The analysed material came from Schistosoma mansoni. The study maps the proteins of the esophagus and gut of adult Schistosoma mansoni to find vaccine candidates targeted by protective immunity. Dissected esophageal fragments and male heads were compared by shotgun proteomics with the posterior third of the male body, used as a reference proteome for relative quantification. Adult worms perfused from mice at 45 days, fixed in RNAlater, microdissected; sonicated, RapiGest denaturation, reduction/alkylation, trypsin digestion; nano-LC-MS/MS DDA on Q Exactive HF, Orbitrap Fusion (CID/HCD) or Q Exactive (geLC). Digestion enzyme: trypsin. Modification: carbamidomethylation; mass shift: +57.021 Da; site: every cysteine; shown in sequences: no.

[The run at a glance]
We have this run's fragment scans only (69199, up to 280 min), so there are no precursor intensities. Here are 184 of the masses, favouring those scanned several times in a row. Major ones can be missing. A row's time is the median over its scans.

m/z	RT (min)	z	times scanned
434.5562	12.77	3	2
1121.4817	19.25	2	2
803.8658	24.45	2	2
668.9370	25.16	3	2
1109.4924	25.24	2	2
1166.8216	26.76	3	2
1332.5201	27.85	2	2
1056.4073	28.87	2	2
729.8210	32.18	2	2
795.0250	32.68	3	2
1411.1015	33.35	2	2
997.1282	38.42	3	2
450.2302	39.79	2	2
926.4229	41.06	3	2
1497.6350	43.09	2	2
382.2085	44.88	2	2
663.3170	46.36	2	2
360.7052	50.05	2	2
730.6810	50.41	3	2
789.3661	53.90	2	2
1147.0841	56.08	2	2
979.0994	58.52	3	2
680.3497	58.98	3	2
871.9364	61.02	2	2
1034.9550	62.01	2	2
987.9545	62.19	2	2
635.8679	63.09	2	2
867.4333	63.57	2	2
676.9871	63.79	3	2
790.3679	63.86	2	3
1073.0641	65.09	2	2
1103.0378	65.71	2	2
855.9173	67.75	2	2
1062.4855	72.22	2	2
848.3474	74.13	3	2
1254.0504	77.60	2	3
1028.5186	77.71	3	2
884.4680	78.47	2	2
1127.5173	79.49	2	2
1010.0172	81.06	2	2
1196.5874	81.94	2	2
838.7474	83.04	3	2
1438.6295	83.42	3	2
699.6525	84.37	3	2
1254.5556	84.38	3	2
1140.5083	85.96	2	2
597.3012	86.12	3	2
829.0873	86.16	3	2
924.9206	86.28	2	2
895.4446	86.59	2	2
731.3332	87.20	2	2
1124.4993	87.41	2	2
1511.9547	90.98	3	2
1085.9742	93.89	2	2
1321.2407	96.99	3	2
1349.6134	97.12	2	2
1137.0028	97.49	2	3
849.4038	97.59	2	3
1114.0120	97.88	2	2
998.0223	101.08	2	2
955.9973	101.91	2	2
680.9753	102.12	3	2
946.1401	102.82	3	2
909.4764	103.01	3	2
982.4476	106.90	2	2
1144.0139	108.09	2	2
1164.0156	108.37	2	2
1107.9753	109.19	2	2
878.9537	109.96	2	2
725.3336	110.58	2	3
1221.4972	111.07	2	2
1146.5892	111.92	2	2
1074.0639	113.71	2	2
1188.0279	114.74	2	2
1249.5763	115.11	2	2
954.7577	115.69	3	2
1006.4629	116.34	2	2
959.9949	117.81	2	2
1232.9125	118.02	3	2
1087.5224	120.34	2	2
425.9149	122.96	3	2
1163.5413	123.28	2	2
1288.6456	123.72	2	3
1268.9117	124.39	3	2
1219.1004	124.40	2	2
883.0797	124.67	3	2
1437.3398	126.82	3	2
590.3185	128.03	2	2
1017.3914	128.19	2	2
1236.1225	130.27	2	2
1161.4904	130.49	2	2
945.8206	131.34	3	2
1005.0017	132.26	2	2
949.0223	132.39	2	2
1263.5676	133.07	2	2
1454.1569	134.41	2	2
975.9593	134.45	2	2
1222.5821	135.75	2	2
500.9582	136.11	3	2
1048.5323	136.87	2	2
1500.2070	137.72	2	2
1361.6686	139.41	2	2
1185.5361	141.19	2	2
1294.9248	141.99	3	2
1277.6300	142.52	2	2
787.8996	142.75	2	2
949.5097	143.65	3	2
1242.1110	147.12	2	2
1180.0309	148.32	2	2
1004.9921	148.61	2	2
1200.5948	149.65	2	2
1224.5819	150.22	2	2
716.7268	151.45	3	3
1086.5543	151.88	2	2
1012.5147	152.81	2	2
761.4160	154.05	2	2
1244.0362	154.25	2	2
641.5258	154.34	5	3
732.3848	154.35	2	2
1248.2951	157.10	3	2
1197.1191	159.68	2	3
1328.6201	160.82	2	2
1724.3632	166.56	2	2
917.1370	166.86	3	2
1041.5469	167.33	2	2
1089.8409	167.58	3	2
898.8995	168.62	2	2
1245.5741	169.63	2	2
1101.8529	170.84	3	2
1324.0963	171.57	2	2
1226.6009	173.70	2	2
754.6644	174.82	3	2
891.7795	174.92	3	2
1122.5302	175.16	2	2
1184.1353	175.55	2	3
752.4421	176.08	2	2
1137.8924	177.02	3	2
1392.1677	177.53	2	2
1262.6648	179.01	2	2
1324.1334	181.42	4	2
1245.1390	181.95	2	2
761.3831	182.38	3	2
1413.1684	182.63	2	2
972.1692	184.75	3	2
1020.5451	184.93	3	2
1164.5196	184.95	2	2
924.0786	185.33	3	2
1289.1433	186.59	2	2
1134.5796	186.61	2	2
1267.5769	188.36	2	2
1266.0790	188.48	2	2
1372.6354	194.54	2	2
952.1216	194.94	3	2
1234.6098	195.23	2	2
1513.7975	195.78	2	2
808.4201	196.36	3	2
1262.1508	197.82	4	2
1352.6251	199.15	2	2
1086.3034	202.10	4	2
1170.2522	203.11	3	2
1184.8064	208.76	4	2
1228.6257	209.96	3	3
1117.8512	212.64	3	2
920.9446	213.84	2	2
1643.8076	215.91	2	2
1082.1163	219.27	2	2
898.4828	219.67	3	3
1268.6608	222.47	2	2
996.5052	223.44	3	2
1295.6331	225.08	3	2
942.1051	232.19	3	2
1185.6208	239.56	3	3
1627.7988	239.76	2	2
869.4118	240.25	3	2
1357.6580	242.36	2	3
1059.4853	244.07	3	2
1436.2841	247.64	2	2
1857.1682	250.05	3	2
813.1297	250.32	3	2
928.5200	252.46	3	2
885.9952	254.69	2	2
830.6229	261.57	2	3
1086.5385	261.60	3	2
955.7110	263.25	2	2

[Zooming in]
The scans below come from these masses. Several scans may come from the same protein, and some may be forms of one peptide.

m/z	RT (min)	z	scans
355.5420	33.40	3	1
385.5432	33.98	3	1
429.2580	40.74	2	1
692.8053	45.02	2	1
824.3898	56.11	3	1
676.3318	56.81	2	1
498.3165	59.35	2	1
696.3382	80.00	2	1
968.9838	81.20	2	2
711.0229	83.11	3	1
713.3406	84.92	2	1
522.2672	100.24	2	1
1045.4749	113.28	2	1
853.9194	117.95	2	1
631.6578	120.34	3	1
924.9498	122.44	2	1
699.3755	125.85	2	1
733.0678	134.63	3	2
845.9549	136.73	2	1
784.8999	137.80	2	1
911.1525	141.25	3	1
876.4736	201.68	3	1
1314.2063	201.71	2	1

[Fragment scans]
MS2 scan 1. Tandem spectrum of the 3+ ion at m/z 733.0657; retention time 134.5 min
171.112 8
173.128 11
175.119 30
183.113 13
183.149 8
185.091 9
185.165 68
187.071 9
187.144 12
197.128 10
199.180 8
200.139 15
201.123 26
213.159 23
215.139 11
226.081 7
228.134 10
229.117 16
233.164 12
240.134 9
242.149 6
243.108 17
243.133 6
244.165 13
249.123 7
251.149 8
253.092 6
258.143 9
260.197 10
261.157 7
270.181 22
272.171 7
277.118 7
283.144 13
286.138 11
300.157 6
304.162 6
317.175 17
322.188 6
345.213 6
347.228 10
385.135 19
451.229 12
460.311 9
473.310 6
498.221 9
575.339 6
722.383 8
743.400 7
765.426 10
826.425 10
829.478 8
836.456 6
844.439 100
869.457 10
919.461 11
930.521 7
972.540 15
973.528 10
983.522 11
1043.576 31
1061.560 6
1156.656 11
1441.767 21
Ions assigned: internal GL at 171.112; internal IS-CO at 173.128; internal IS-H2O at 183.113; a2 at 185.165; internal GE at 187.071; internal AK at 200.139; internal IS at 201.123; b2 at 213.159; internal LN at 228.134; internal EV at 229.117; internal NQ at 243.108; y2 at 260.197; b3 at 270.181; internal GEV at 286.138; y3 at 347.228; internal PGDD at 385.135; y4 at 460.311; internal PGDDI at 498.221; y5 at 575.339; y8-H2O at 826.425; y8 at 844.439; y9 at 972.540; y10 at 1043.576; y11 at 1156.656
Hits: {"IVGLNQMGEVIAKPGDDISLK": 0.99}

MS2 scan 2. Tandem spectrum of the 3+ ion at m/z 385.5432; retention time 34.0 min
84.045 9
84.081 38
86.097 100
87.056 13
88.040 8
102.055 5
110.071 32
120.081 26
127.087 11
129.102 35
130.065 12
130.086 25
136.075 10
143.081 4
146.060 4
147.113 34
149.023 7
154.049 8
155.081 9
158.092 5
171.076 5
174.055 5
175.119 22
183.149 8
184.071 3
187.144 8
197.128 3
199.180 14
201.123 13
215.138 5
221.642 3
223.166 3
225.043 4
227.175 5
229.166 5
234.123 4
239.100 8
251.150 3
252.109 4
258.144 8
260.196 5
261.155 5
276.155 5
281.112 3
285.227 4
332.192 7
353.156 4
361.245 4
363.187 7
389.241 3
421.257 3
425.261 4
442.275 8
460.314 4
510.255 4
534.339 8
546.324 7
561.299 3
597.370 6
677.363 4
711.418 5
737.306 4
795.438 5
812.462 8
Ions assigned: imm(K-NH3) at 84.081; imm(L/I) at 86.097; a1 at 87.056; imm(D) at 88.040; imm(H) at 110.071; y1-H2O at 129.102; y1-NH3 at 130.086; y1 at 147.113; y2 at 260.196; internal TNH at 353.156; y3 at 361.245; y4 at 460.314; y5 at 597.370; y6 at 711.418; y7-NH3 at 795.438; y7 at 812.462
Hits: {"NDLTNHVTIK": 0.99}

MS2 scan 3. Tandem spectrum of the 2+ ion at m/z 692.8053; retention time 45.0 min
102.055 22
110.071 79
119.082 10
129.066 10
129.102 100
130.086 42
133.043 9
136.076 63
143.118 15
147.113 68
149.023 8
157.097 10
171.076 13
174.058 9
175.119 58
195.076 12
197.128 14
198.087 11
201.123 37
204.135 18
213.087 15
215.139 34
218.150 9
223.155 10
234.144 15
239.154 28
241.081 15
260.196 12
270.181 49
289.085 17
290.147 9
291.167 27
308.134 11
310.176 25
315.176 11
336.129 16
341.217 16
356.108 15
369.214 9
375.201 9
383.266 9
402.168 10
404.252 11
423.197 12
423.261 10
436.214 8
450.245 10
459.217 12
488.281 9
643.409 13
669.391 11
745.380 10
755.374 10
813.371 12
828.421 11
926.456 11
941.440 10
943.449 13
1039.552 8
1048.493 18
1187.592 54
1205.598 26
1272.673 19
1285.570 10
Ions assigned: imm(E) at 102.055; y1-H2O at 129.102; y1-NH3 at 130.086; imm(C(cam)) at 133.043; imm(Y) at 136.076; y1 at 147.113; y2-NH3 at 201.123; y2 at 218.150; b2-NH3 at 241.081; b3-NH3 at 356.108; y6 at 755.374; y8 at 941.440
Hits: {"QEDAGEYTCIAK": 0.90}

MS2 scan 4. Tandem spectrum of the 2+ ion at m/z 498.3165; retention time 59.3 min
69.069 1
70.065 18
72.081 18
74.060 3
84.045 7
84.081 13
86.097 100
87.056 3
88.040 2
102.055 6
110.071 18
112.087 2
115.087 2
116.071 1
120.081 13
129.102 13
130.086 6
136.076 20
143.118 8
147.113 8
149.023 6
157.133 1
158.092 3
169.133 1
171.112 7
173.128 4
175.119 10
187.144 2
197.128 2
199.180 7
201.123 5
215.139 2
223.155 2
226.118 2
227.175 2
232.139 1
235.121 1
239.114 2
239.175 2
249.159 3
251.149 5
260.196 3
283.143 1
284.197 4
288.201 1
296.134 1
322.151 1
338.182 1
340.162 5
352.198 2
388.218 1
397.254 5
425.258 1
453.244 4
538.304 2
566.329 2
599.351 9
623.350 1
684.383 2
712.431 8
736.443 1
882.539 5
Ions assigned: imm(T) at 74.060; imm(K-NH3) at 84.081; imm(L/I) at 86.097; imm(H) at 110.071; y1-H2O at 129.102; y1-NH3 at 130.086; a2 at 143.118; y1 at 147.113; b2 at 171.112; internal LT-CO at 187.144; internal LT-H2O at 197.128; internal LL-CO at 199.180; internal LT at 215.139; internal HL-CO at 223.155; internal LL at 227.175; internal TH at 239.114; internal HL at 251.149; y2 at 260.196; b3 at 284.197; internal TTH-H2O at 322.151; internal TTH at 340.162; internal THL at 352.198; y3 at 397.254; b8 2+ at 425.258; internal LTTH at 453.244; y5 at 599.351; y6 at 712.431; y8 at 882.539
Hits: {"LGLLTTHLK": 0.99}

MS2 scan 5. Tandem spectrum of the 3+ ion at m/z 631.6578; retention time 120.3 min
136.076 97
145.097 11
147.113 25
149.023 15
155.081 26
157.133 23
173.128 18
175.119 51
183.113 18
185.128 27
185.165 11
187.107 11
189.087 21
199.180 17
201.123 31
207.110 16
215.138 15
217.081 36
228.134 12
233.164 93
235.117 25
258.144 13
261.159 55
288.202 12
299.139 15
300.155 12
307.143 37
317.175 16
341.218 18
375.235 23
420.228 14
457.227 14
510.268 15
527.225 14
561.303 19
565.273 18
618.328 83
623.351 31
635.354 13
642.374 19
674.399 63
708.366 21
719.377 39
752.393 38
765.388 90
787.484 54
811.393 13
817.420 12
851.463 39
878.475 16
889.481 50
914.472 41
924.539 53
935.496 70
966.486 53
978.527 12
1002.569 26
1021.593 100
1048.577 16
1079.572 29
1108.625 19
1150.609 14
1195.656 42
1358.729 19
Ions assigned: imm(Y) at 136.076; a2 at 145.097; b2-H2O at 155.081; y1 at 175.119; y2 at 288.202; y5 at 674.399; y12-H2O 2+ at 752.393; y6 at 787.484; y7 at 924.539; y8 at 1021.593; y9 at 1108.625; y10 at 1195.656; y11 at 1358.729
Hits: {"ATQAYYSSPHISLWIR": 0.99}

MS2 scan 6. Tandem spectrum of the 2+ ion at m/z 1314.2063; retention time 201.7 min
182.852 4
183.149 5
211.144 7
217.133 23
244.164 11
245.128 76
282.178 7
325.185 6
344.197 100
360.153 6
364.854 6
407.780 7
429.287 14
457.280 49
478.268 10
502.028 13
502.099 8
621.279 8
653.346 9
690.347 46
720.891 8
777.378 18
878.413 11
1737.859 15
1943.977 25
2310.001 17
Ions assigned: internal PL-CO at 183.149; internal PL at 211.144; a2 at 217.133; y2 at 244.164; b2 at 245.128; internal PLA at 282.178; internal INP at 325.185; b3 at 344.197; a4 at 429.287; b4 at 457.280; y4 at 478.268; y6 at 690.347; y7 at 777.378; y8 at 878.413; y18 at 1943.977
Hits: {"PFVIINPLAIDSNELLTSPDSFPK": 0.90}

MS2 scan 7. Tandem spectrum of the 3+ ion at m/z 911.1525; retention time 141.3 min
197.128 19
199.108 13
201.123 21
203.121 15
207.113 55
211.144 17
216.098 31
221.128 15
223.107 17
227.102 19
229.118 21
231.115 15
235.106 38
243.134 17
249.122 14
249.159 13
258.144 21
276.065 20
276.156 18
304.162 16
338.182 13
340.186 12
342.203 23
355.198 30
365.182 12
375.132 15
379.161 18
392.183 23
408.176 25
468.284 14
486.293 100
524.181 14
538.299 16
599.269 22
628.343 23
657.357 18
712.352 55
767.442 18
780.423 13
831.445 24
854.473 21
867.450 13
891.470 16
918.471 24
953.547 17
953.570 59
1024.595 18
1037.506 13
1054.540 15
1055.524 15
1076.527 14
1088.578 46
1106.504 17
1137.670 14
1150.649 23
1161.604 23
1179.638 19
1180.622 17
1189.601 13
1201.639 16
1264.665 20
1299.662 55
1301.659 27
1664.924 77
Ions assigned: a2 at 207.113; b2 at 235.106; y2-H2O at 258.144; y2 at 276.156; internal LPE at 340.186; internal IDL at 342.203; internal PEK at 355.198; internal SQY at 379.161; internal YID at 392.183; y4-H2O at 468.284; y4 at 486.293; internal PEKED at 599.269; internal PEKEDL at 712.352; y8 at 953.570; y14 at 1664.924
Hits: {"YASQYIDLLPEKEDLPEKLPIEK": 0.60}
Another precursor seems to contribute: SIHTVLESPTEPVTEYNFSSNESHFTSELVLNEDNKEVTK [z=5] - b2 at 201.123; b3 at 338.182; b5 at 538.299; b7 at 780.423; y9 at 1076.527; y10 at 1189.601

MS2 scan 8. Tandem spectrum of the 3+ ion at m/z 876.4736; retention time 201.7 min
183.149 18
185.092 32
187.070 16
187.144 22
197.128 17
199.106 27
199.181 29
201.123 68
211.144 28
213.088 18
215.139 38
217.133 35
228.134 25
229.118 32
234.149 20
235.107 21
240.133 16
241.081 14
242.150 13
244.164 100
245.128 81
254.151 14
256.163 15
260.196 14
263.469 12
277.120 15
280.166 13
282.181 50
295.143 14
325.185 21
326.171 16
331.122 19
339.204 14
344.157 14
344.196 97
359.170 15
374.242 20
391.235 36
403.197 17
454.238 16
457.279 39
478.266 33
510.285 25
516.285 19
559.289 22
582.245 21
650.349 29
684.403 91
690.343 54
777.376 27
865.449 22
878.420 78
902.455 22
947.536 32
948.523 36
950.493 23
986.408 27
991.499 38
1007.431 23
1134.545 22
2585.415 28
Same neutral mass as scan 6, at another charge and at about the same time. Shared peaks include scan 6's b2, b3, b4, y2, y4, y6, y7 and y8.
Ions assigned: a2 at 217.133; y2 at 244.164; b2 at 245.128; internal PLA at 282.181; internal INP at 325.185; internal SNE at 331.122; b3 at 344.196; y3 at 391.235; b4 at 457.279; y4 at 478.266; b6 at 684.403; y6 at 690.343; y7 at 777.376; y8 at 878.420; y9 at 991.499
Hits: {"PFVIINPLAIDSNELLTSPDSFPK": 0.90}

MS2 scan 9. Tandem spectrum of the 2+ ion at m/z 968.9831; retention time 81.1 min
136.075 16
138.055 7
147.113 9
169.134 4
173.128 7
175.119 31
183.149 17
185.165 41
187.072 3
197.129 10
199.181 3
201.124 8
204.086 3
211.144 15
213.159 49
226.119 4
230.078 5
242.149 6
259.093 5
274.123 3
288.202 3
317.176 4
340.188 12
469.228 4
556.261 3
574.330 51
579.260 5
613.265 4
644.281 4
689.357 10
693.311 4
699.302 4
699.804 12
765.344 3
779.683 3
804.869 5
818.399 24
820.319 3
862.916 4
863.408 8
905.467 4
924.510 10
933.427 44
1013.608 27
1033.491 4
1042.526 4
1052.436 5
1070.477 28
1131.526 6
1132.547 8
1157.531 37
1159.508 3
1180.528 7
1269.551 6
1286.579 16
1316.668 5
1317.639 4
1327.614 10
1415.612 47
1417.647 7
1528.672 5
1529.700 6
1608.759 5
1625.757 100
Ions assigned: internal VP-CO at 169.134; internal LS-CO at 173.128; y1 at 175.119; internal PL-CO at 183.149; a2 at 185.165; internal DA at 187.072; internal VP at 197.129; internal LS at 201.124; internal PL at 211.144; b2 at 213.159; internal QL at 242.149; internal EE at 259.093; internal PLE at 340.188; internal PLEE at 469.228; internal PLEES at 556.261; y5 at 574.330; y10 2+ at 579.260; y6 at 689.357; y12-H2O 2+ at 699.302; y12-NH3 2+ at 699.804; y14-NH3 2+ at 804.869; y7 at 818.399; y15 2+ at 862.916; y8 at 933.427; y9 at 1070.477; y10 at 1157.531; y11-NH3 at 1269.551; y11 at 1286.579; y12 at 1415.612; y13 at 1528.672; y14 at 1625.757
Hits: {"VIVPLEESHDEDAQLSR": 0.99}

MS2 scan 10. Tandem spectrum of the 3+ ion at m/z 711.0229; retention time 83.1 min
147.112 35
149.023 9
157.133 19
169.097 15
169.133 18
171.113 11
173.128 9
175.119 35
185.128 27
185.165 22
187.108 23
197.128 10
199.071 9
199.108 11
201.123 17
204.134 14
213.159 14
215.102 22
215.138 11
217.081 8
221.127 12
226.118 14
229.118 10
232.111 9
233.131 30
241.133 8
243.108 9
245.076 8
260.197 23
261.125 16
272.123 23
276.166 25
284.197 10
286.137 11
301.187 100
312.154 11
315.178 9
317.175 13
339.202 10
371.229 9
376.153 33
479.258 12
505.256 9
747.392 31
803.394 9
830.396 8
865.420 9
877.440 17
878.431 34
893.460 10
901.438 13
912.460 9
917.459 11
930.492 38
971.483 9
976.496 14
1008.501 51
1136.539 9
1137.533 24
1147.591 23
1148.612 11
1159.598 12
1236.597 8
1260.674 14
Ions assigned: y1 at 147.112; a2 at 187.108; b2 at 215.102; y2 at 260.197; b3 at 272.123; y3-H2O at 371.229; y7 at 747.392; y17-NH3 2+ at 865.420; y11 at 1147.591; y12 at 1260.674
Hits: {"VDGLDENGALSANKGDSVELK": 0.90}

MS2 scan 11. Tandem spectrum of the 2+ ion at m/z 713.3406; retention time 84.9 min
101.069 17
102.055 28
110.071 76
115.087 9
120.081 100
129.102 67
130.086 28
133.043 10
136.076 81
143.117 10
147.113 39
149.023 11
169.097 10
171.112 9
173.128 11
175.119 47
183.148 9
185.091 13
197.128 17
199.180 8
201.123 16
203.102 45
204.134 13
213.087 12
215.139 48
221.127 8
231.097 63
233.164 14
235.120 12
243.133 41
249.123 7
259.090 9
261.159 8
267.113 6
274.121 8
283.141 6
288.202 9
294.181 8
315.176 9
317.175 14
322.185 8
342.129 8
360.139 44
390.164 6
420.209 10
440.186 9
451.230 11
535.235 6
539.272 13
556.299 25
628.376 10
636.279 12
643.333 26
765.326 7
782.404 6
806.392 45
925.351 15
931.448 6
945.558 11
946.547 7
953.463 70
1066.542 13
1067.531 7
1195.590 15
Ions assigned: imm(E) at 102.055; imm(H) at 110.071; imm(F) at 120.081; imm(Y) at 136.076; y1 at 175.119; internal SP at 185.091; a2 at 203.102; b2-H2O at 213.087; internal EI-CO at 215.139; b2 at 231.097; internal IF-CO at 233.164; internal PH at 235.120; internal EI at 243.133; internal EE at 259.090; internal IF at 261.159; y2 at 322.185; b3-H2O at 342.129; b3 at 360.139; y4-NH3 at 539.272; y4 at 556.299; y5 at 643.333; y6 at 806.392; y7 at 953.463; y8 at 1066.542; y9 at 1195.590
Hits: {"TEEIFYSPHFR": 0.99}

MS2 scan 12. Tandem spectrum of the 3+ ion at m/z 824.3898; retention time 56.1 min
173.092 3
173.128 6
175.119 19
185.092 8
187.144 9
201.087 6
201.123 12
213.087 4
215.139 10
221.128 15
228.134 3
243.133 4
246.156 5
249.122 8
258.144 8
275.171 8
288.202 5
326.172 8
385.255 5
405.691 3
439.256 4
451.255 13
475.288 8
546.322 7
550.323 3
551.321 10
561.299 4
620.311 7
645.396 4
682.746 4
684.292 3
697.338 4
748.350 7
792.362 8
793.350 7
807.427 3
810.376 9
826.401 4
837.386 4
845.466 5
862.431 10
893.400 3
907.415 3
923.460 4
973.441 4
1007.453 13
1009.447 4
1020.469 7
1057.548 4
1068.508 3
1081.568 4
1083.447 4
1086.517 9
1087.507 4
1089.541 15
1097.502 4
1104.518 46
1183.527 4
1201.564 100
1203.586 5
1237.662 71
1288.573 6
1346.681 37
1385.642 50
Ions assigned: y1 at 175.119; internal PS at 185.092; internal AGV at 228.134; internal KE at 258.144; b7 2+ at 405.691; y5 at 561.299; y7 at 792.362; b7-NH3 at 793.350; b7 at 810.376; y8 at 893.400; b8 at 923.460; y9 at 1007.453; b9-H2O at 1068.508; b9 at 1086.517; y10 at 1104.518; y11 at 1201.564; y12 at 1288.573; y13 at 1385.642
Hits: {"HKETGEQIYPSPPNTCAGVETR": 0.99}

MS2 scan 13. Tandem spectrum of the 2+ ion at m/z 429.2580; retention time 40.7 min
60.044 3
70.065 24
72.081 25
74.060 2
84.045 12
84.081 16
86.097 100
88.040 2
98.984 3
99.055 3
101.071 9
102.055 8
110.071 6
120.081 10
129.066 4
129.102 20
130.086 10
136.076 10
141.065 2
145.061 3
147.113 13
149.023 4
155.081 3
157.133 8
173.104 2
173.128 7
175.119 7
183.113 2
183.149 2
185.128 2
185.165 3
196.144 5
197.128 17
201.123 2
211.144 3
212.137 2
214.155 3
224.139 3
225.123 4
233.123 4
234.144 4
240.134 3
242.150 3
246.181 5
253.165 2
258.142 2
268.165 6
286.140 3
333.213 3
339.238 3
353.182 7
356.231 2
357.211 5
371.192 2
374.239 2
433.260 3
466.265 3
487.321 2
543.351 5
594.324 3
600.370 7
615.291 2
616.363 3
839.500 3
Ions assigned: imm(S) at 60.044; imm(P) at 70.065; imm(V) at 72.081; imm(K-NH3) at 84.081; imm(L/I) at 86.097; y1-H2O at 129.102; y1-NH3 at 130.086; b2 at 145.061; y1 at 147.113; internal GP at 155.081; internal SL-CO at 173.128; internal SL-H2O at 183.113; internal PL-CO at 183.149; internal SL at 201.123; internal PL at 211.144; y2 at 234.144; b3-H2O at 240.134; b3 at 258.142; internal LGP at 268.165; y3 at 333.213; y5 at 543.351; y6 at 600.370
Hits: {"GSLGPLVSK": 0.90}
Another precursor seems to contribute: QLEIQVK [z=2] - b2 at 242.150; y2 at 246.181; b3 at 371.192; y3 at 374.239; y4 at 487.321; y5 at 616.363

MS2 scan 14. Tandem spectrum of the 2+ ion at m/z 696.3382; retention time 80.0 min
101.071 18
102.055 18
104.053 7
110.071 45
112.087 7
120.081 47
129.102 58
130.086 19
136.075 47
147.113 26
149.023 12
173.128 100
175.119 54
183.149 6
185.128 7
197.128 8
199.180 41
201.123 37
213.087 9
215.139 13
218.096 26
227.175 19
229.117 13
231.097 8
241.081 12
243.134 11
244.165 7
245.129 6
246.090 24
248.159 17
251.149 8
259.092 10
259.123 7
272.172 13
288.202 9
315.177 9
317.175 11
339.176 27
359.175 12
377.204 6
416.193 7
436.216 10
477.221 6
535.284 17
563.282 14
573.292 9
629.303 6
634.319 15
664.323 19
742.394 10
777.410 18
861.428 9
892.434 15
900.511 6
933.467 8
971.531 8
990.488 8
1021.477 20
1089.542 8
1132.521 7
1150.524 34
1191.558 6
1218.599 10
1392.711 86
Ions assigned: imm(E) at 102.055; y1-H2O at 129.102; y1-NH3 at 130.086; y1 at 147.113; a2 at 173.128; b2 at 201.123; y2 at 248.159; y3 at 377.204; y4 at 563.282; y5 at 634.319; y8 at 933.467; y10 at 1191.558
Hits: {"TVEEADIAWETK": 0.99}

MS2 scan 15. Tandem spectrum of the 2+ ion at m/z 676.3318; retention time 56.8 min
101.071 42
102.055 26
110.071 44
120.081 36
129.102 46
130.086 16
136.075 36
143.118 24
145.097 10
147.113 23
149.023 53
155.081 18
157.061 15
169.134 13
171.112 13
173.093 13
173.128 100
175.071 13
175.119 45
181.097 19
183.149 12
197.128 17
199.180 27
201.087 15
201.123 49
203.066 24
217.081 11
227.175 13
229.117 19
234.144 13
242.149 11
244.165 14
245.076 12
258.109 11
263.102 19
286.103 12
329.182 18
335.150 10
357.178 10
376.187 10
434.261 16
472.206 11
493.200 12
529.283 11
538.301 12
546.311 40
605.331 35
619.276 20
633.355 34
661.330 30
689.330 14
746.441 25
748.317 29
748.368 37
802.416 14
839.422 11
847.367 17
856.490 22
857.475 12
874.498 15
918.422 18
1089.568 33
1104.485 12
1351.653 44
Ions assigned: imm(F) at 120.081; y1 at 175.119; b2 at 263.102; b3 at 376.187; y5-NH3 at 529.283; y5 at 546.311; y6 at 661.330; y7 at 748.368; y10 at 1089.568; precursor at 1351.653
Hits: {"FDIIDSDGTGRR": 0.99}

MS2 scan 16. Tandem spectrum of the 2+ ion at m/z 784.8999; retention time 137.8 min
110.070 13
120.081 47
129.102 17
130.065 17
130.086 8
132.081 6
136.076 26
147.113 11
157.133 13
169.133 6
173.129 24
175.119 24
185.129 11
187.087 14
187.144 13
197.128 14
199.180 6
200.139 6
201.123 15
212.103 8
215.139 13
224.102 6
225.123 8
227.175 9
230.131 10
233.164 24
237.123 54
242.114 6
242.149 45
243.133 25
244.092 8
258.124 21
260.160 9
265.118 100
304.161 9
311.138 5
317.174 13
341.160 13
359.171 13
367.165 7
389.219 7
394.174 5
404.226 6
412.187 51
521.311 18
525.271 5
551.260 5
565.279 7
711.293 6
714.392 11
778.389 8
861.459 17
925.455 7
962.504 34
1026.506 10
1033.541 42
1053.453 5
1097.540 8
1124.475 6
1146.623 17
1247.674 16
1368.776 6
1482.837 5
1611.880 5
Ions assigned: imm(F) at 120.081; y1 at 175.119; a2 at 230.131; b2 at 258.124; b3-H2O at 341.160; b3 at 359.171; y3 at 404.226; y4 at 551.260; y6-CH4SO at 714.392; y6 at 778.389; y7-CH4SO at 861.459; y7 at 925.455; y8-CH4SO at 962.504; y8 at 1026.506; y9-CH4SO at 1033.541; y9 at 1097.540; y10-CH4SO at 1146.623; y11-CH4SO at 1247.674
Hits: {"AWTLATFNLM[Oxidation]TQR": 0.99}

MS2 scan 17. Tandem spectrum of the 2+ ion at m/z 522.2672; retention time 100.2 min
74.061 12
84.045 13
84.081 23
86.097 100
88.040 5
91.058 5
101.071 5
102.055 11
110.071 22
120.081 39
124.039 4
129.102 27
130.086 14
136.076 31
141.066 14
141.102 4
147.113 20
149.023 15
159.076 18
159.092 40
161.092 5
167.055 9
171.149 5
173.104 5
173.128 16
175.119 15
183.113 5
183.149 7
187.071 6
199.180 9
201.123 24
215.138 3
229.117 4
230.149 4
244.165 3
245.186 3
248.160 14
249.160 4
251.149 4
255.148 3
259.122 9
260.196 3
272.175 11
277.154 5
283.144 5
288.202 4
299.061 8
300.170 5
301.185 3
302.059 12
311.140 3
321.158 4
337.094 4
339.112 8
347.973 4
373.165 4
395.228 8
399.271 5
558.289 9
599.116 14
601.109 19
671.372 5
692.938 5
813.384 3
Ions assigned: imm(T) at 74.061; imm(E-H2O) at 84.045; imm(K-NH3) at 84.081; imm(L/I) at 86.097; imm(E) at 102.055; imm(F) at 120.081; y1-H2O at 129.102; y1-NH3 at 130.086; imm(Y) at 136.076; y1 at 147.113; a2 at 159.076; imm(W) at 159.092; b2 at 187.071; y2-H2O at 230.149; y2 at 248.160; internal IY-CO at 249.160; internal WI-CO at 272.175; internal IY at 277.154; internal YF-CO at 283.144; internal WI at 300.170; internal YF at 311.140; y3 at 395.228; y4 at 558.289; y5 at 671.372
Hits: {"GEWIYFTK": 0.90}

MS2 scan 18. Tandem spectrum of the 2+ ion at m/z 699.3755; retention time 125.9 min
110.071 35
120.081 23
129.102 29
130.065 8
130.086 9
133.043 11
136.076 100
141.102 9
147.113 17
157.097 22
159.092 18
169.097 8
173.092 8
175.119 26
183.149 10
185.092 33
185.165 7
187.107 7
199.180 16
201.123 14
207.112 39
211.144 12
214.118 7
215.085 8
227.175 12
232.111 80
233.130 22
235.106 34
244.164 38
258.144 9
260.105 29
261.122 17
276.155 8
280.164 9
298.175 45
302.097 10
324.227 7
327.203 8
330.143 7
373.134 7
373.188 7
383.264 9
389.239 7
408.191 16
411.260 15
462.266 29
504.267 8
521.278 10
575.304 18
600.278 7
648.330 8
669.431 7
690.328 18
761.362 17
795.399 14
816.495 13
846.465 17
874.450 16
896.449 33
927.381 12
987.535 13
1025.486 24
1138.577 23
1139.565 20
Ions assigned: imm(F) at 120.081; y1-H2O at 129.102; y1-NH3 at 130.086; imm(Y) at 136.076; y1 at 147.113; a2 at 207.112; b2 at 235.106; y2 at 244.164; internal LVN at 327.203; internal PYF at 408.191; internal PYFL at 521.278; y6 at 669.431; y7 at 816.495
Hits: {"YASPYFLVNVPK": 0.90}
Another precursor seems to contribute: CVLETFADSLSR [z=2] - y1 at 175.119; b2 at 260.105; b3 at 373.188; y4 at 462.266; y6 at 648.330; y7 at 795.399; y8 at 896.449; y9 at 1025.486; y10 at 1138.577

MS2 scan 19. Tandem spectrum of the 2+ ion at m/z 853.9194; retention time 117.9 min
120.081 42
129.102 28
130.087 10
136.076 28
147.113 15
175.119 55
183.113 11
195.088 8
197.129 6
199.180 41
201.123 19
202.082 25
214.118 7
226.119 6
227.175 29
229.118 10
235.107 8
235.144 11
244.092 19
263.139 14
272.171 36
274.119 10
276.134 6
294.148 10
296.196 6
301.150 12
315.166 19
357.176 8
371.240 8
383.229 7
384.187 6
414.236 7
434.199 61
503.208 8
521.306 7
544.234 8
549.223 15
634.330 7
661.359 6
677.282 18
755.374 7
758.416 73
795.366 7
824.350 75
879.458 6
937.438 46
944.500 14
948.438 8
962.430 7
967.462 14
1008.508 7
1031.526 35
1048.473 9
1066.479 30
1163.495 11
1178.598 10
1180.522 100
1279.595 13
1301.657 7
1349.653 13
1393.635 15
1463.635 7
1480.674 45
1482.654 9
Ions assigned: imm(F) at 120.081; y1 at 175.119; internal LS-H2O at 183.113; a2 at 199.180; internal LS at 201.123; internal SN at 202.082; internal NV at 214.118; b2 at 227.175; internal NE at 244.092; internal FQ at 276.134; b3-H2O at 296.196; internal SNV at 301.150; internal LSN at 315.166; internal NEI at 357.176; internal LSNV at 414.236; y4 at 434.199; y5 at 549.223; y6 at 677.282; y7 at 824.350; y8 at 937.438; y9-H2O at 1048.473; y9 at 1066.479; y10-NH3 at 1163.495; y10 at 1180.522; y11 at 1279.595; y12 at 1393.635; y13-NH3 at 1463.635; y13 at 1480.674
Hits: {"ILSNVNEIFQDSGDR": 0.99}

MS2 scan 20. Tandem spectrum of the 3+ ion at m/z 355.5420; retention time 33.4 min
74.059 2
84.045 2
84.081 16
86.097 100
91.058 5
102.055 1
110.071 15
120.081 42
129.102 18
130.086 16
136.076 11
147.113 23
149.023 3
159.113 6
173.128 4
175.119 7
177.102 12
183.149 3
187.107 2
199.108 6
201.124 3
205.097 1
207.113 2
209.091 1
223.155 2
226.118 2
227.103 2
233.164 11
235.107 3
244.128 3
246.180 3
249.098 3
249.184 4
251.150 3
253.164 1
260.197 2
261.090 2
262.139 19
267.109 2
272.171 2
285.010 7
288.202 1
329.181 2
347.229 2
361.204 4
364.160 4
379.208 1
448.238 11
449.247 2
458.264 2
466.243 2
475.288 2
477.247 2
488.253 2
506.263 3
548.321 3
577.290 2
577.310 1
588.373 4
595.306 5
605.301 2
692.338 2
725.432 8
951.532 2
Ions assigned: y1 2+ at 74.059; imm(E-H2O) at 84.045; imm(K-NH3) at 84.081; imm(L/I) at 86.097; imm(E) at 102.055; imm(H) at 110.071; y1-H2O at 129.102; y1-NH3 at 130.086; y1 at 147.113; internal SI-CO at 173.128; a2 at 183.149; internal PE-CO at 199.108; internal SI at 201.124; internal PE-H2O at 209.091; internal HL-CO at 223.155; internal PE at 227.103; internal EH-H2O at 249.098; internal HL at 251.150; y2 at 260.197; internal EH at 267.109; internal LQS at 329.181; y3 at 347.229; internal PEH at 364.160; internal HLQ at 379.208; y4-NH3 at 458.264; internal HLQS at 466.243; y4 at 475.288; b4 at 477.247; y5 at 588.373; internal PEHLQ at 605.301; internal PEHLQS at 692.338; y6 at 725.432; y8 at 951.532
Hits: {"LPEHLQSIK": 0.99}

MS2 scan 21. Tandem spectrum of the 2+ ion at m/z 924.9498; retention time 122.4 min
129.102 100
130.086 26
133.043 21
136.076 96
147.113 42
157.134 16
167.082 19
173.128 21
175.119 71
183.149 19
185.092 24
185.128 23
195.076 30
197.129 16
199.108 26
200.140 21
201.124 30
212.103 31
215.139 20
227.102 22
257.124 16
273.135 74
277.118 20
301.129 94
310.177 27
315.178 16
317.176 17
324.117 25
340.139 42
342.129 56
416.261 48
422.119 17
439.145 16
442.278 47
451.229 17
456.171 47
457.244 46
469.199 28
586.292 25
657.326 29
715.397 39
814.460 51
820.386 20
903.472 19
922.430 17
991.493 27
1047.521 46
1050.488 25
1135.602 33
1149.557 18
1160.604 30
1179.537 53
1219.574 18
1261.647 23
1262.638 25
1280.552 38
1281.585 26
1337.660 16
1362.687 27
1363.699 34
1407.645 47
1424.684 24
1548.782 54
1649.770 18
Ions assigned: imm(Y) at 136.076; y1 at 175.119; a2 at 273.135; b2 at 301.129; y4 at 416.261; b3-H2O at 469.199; y8 at 903.472; y10 at 1047.521; y11 at 1160.604; y12 at 1261.647; y13 at 1362.687; y13 isotope at 1363.699; y14 at 1548.782
Hits: {"HYWTTIGSPQFDALGR": 0.99}

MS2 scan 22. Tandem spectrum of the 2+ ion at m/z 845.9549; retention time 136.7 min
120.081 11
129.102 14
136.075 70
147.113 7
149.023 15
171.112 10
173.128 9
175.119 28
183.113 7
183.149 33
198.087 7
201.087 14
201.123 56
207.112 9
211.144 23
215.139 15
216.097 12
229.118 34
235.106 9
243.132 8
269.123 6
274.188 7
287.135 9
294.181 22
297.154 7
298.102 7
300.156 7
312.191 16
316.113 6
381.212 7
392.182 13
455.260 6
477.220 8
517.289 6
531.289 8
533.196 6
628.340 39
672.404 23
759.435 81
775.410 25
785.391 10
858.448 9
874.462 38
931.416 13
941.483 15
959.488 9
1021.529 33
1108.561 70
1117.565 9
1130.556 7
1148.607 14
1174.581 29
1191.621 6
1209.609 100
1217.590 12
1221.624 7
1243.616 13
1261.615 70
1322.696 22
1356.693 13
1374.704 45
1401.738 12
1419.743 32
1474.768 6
Ions assigned: imm(F) at 120.081; b2 at 171.112; y1 at 175.119; internal TPL-H2O at 294.181; internal TPL at 312.191; y6 at 672.404; y7 at 759.435; y8 at 874.462; y9 at 1021.529; y10 at 1108.561; y11 at 1209.609; y12 at 1322.696; y13-H2O at 1401.738; y13 at 1419.743
Hits: {"LGTPLTSFDSPVSLTR": 0.99}

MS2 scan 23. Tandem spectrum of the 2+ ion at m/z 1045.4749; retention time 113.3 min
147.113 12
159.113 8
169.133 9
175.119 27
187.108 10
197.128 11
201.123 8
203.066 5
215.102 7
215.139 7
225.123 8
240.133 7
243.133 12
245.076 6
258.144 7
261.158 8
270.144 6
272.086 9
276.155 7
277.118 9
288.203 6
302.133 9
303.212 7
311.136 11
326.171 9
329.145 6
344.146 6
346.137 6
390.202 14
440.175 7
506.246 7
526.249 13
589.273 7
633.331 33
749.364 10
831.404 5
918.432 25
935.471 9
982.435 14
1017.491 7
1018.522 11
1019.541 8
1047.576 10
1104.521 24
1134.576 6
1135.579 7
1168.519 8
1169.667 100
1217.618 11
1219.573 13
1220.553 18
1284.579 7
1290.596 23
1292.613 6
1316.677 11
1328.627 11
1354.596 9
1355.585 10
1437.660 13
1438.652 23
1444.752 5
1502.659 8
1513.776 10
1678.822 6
Ions assigned: a2 at 159.113; y1 at 175.119; b2 at 187.108; y2 at 288.203; b3 at 302.133; b6 at 589.273; y6 at 633.331; y9-CH4SO at 918.432; y9 at 982.435; y10-CH4SO at 1017.491; y11-CH4SO at 1104.521; y11 at 1168.519; y13-CH4SO at 1290.596; y13 at 1354.596; y14-CH4SO at 1437.660
Hits: {"SVDSSLFADSVSM[Oxidation]DSSGNLR": 0.90}

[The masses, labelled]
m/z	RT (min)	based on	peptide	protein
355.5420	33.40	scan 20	LPEHLQSIK	Basement membrane-specific heparan sulfate proteoglycan core protein (A0A5K4F322)
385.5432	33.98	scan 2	NDLTNHVTIK	Basement membrane-specific heparan sulfate proteoglycan core protein (A0A5K4F322)
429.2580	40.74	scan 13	GSLGPLVSK	Basement membrane-specific heparan sulfate proteoglycan core protein (A0A5K4F322)
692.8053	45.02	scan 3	QEDAGEYTCIAK	Basement membrane-specific heparan sulfate proteoglycan core protein (A0A5K4F322)
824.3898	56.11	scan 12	HKETGEQIYPSPPNTCAGVETR	Basement membrane-specific heparan sulfate proteoglycan core protein (A0A5K4F322)
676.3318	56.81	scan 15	FDIIDSDGTGRR	Basement membrane-specific heparan sulfate proteoglycan core protein (A0A5K4F322)
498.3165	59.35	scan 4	LGLLTTHLK	Basement membrane-specific heparan sulfate proteoglycan core protein (A0A5K4F322)
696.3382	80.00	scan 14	TVEEADIAWETK	Basement membrane-specific heparan sulfate proteoglycan core protein (A0A5K4F322)
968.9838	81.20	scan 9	VIVPLEESHDEDAQLSR	Basement membrane-specific heparan sulfate proteoglycan core protein (A0A5K4F322)
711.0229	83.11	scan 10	VDGLDENGALSANKGDSVELK	Basement membrane-specific heparan sulfate proteoglycan core protein (A0A5K4F322)
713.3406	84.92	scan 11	TEEIFYSPHFR	Basement membrane-specific heparan sulfate proteoglycan core protein (A0A5K4F322)
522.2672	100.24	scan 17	GEWIYFTK	Basement membrane-specific heparan sulfate proteoglycan core protein (A0A5K4F322)
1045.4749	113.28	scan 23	SVDSSLFADSVSM[Oxidation]DSSGNLR	Basement membrane-specific heparan sulfate proteoglycan core protein (A0A5K4F322)
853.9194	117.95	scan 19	ILSNVNEIFQDSGDR	Basement membrane-specific heparan sulfate proteoglycan core protein (A0A5K4F322)
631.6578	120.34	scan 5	ATQAYYSSPHISLWIR	Basement membrane-specific heparan sulfate proteoglycan core protein (A0A5K4F322)
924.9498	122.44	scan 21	HYWTTIGSPQFDALGR	Basement membrane-specific heparan sulfate proteoglycan core protein (A0A5K4F322)
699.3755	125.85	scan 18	YASPYFLVNVPK	Basement membrane-specific heparan sulfate proteoglycan core protein (A0A5K4F322)
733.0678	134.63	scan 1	IVGLNQMGEVIAKPGDDISLK	Basement membrane-specific heparan sulfate proteoglycan core protein (A0A5K4F322)
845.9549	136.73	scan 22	LGTPLTSFDSPVSLTR	Basement membrane-specific heparan sulfate proteoglycan core protein (A0A5K4F322)
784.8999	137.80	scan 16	AWTLATFNLM[Oxidation]TQR	Basement membrane-specific heparan sulfate proteoglycan core protein (A0A5K4F322)
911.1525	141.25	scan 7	YASQYIDLLPEKEDLPEKLPIEK (uncertain)	Basement membrane-specific heparan sulfate proteoglycan core protein (A0A5K4F322), if the peptide is right
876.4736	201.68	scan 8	PFVIINPLAIDSNELLTSPDSFPK	Basement membrane-specific heparan sulfate proteoglycan core protein (A0A5K4F322)
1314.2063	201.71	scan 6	PFVIINPLAIDSNELLTSPDSFPK	Basement membrane-specific heparan sulfate proteoglycan core protein (A0A5K4F322)

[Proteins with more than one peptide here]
- Scans 1, 2, 3, 4, 5, 6, 8, 9, 10, 11, 12, 13, 14, 15, 16, 17, 18, 19, 20, 21, 22 and 23: 21 peptides of Basement membrane-specific heparan sulfate proteoglycan core protein (A0A5K4F322). These scans cover residues 1483-1495, 1511-1526, 1742-1753, 2415-2422, 2444-2459, 2498-2509, 2702-2716, 2765-2780, 2950-2959, 3174-3213, 3234-3254, 3349-3360, 3553-3570, 3606-3629, 3810-3831, 4054-4074, 4379-4398 and 4649-4657 of its 6807 residues. Scan 7 may belong here too.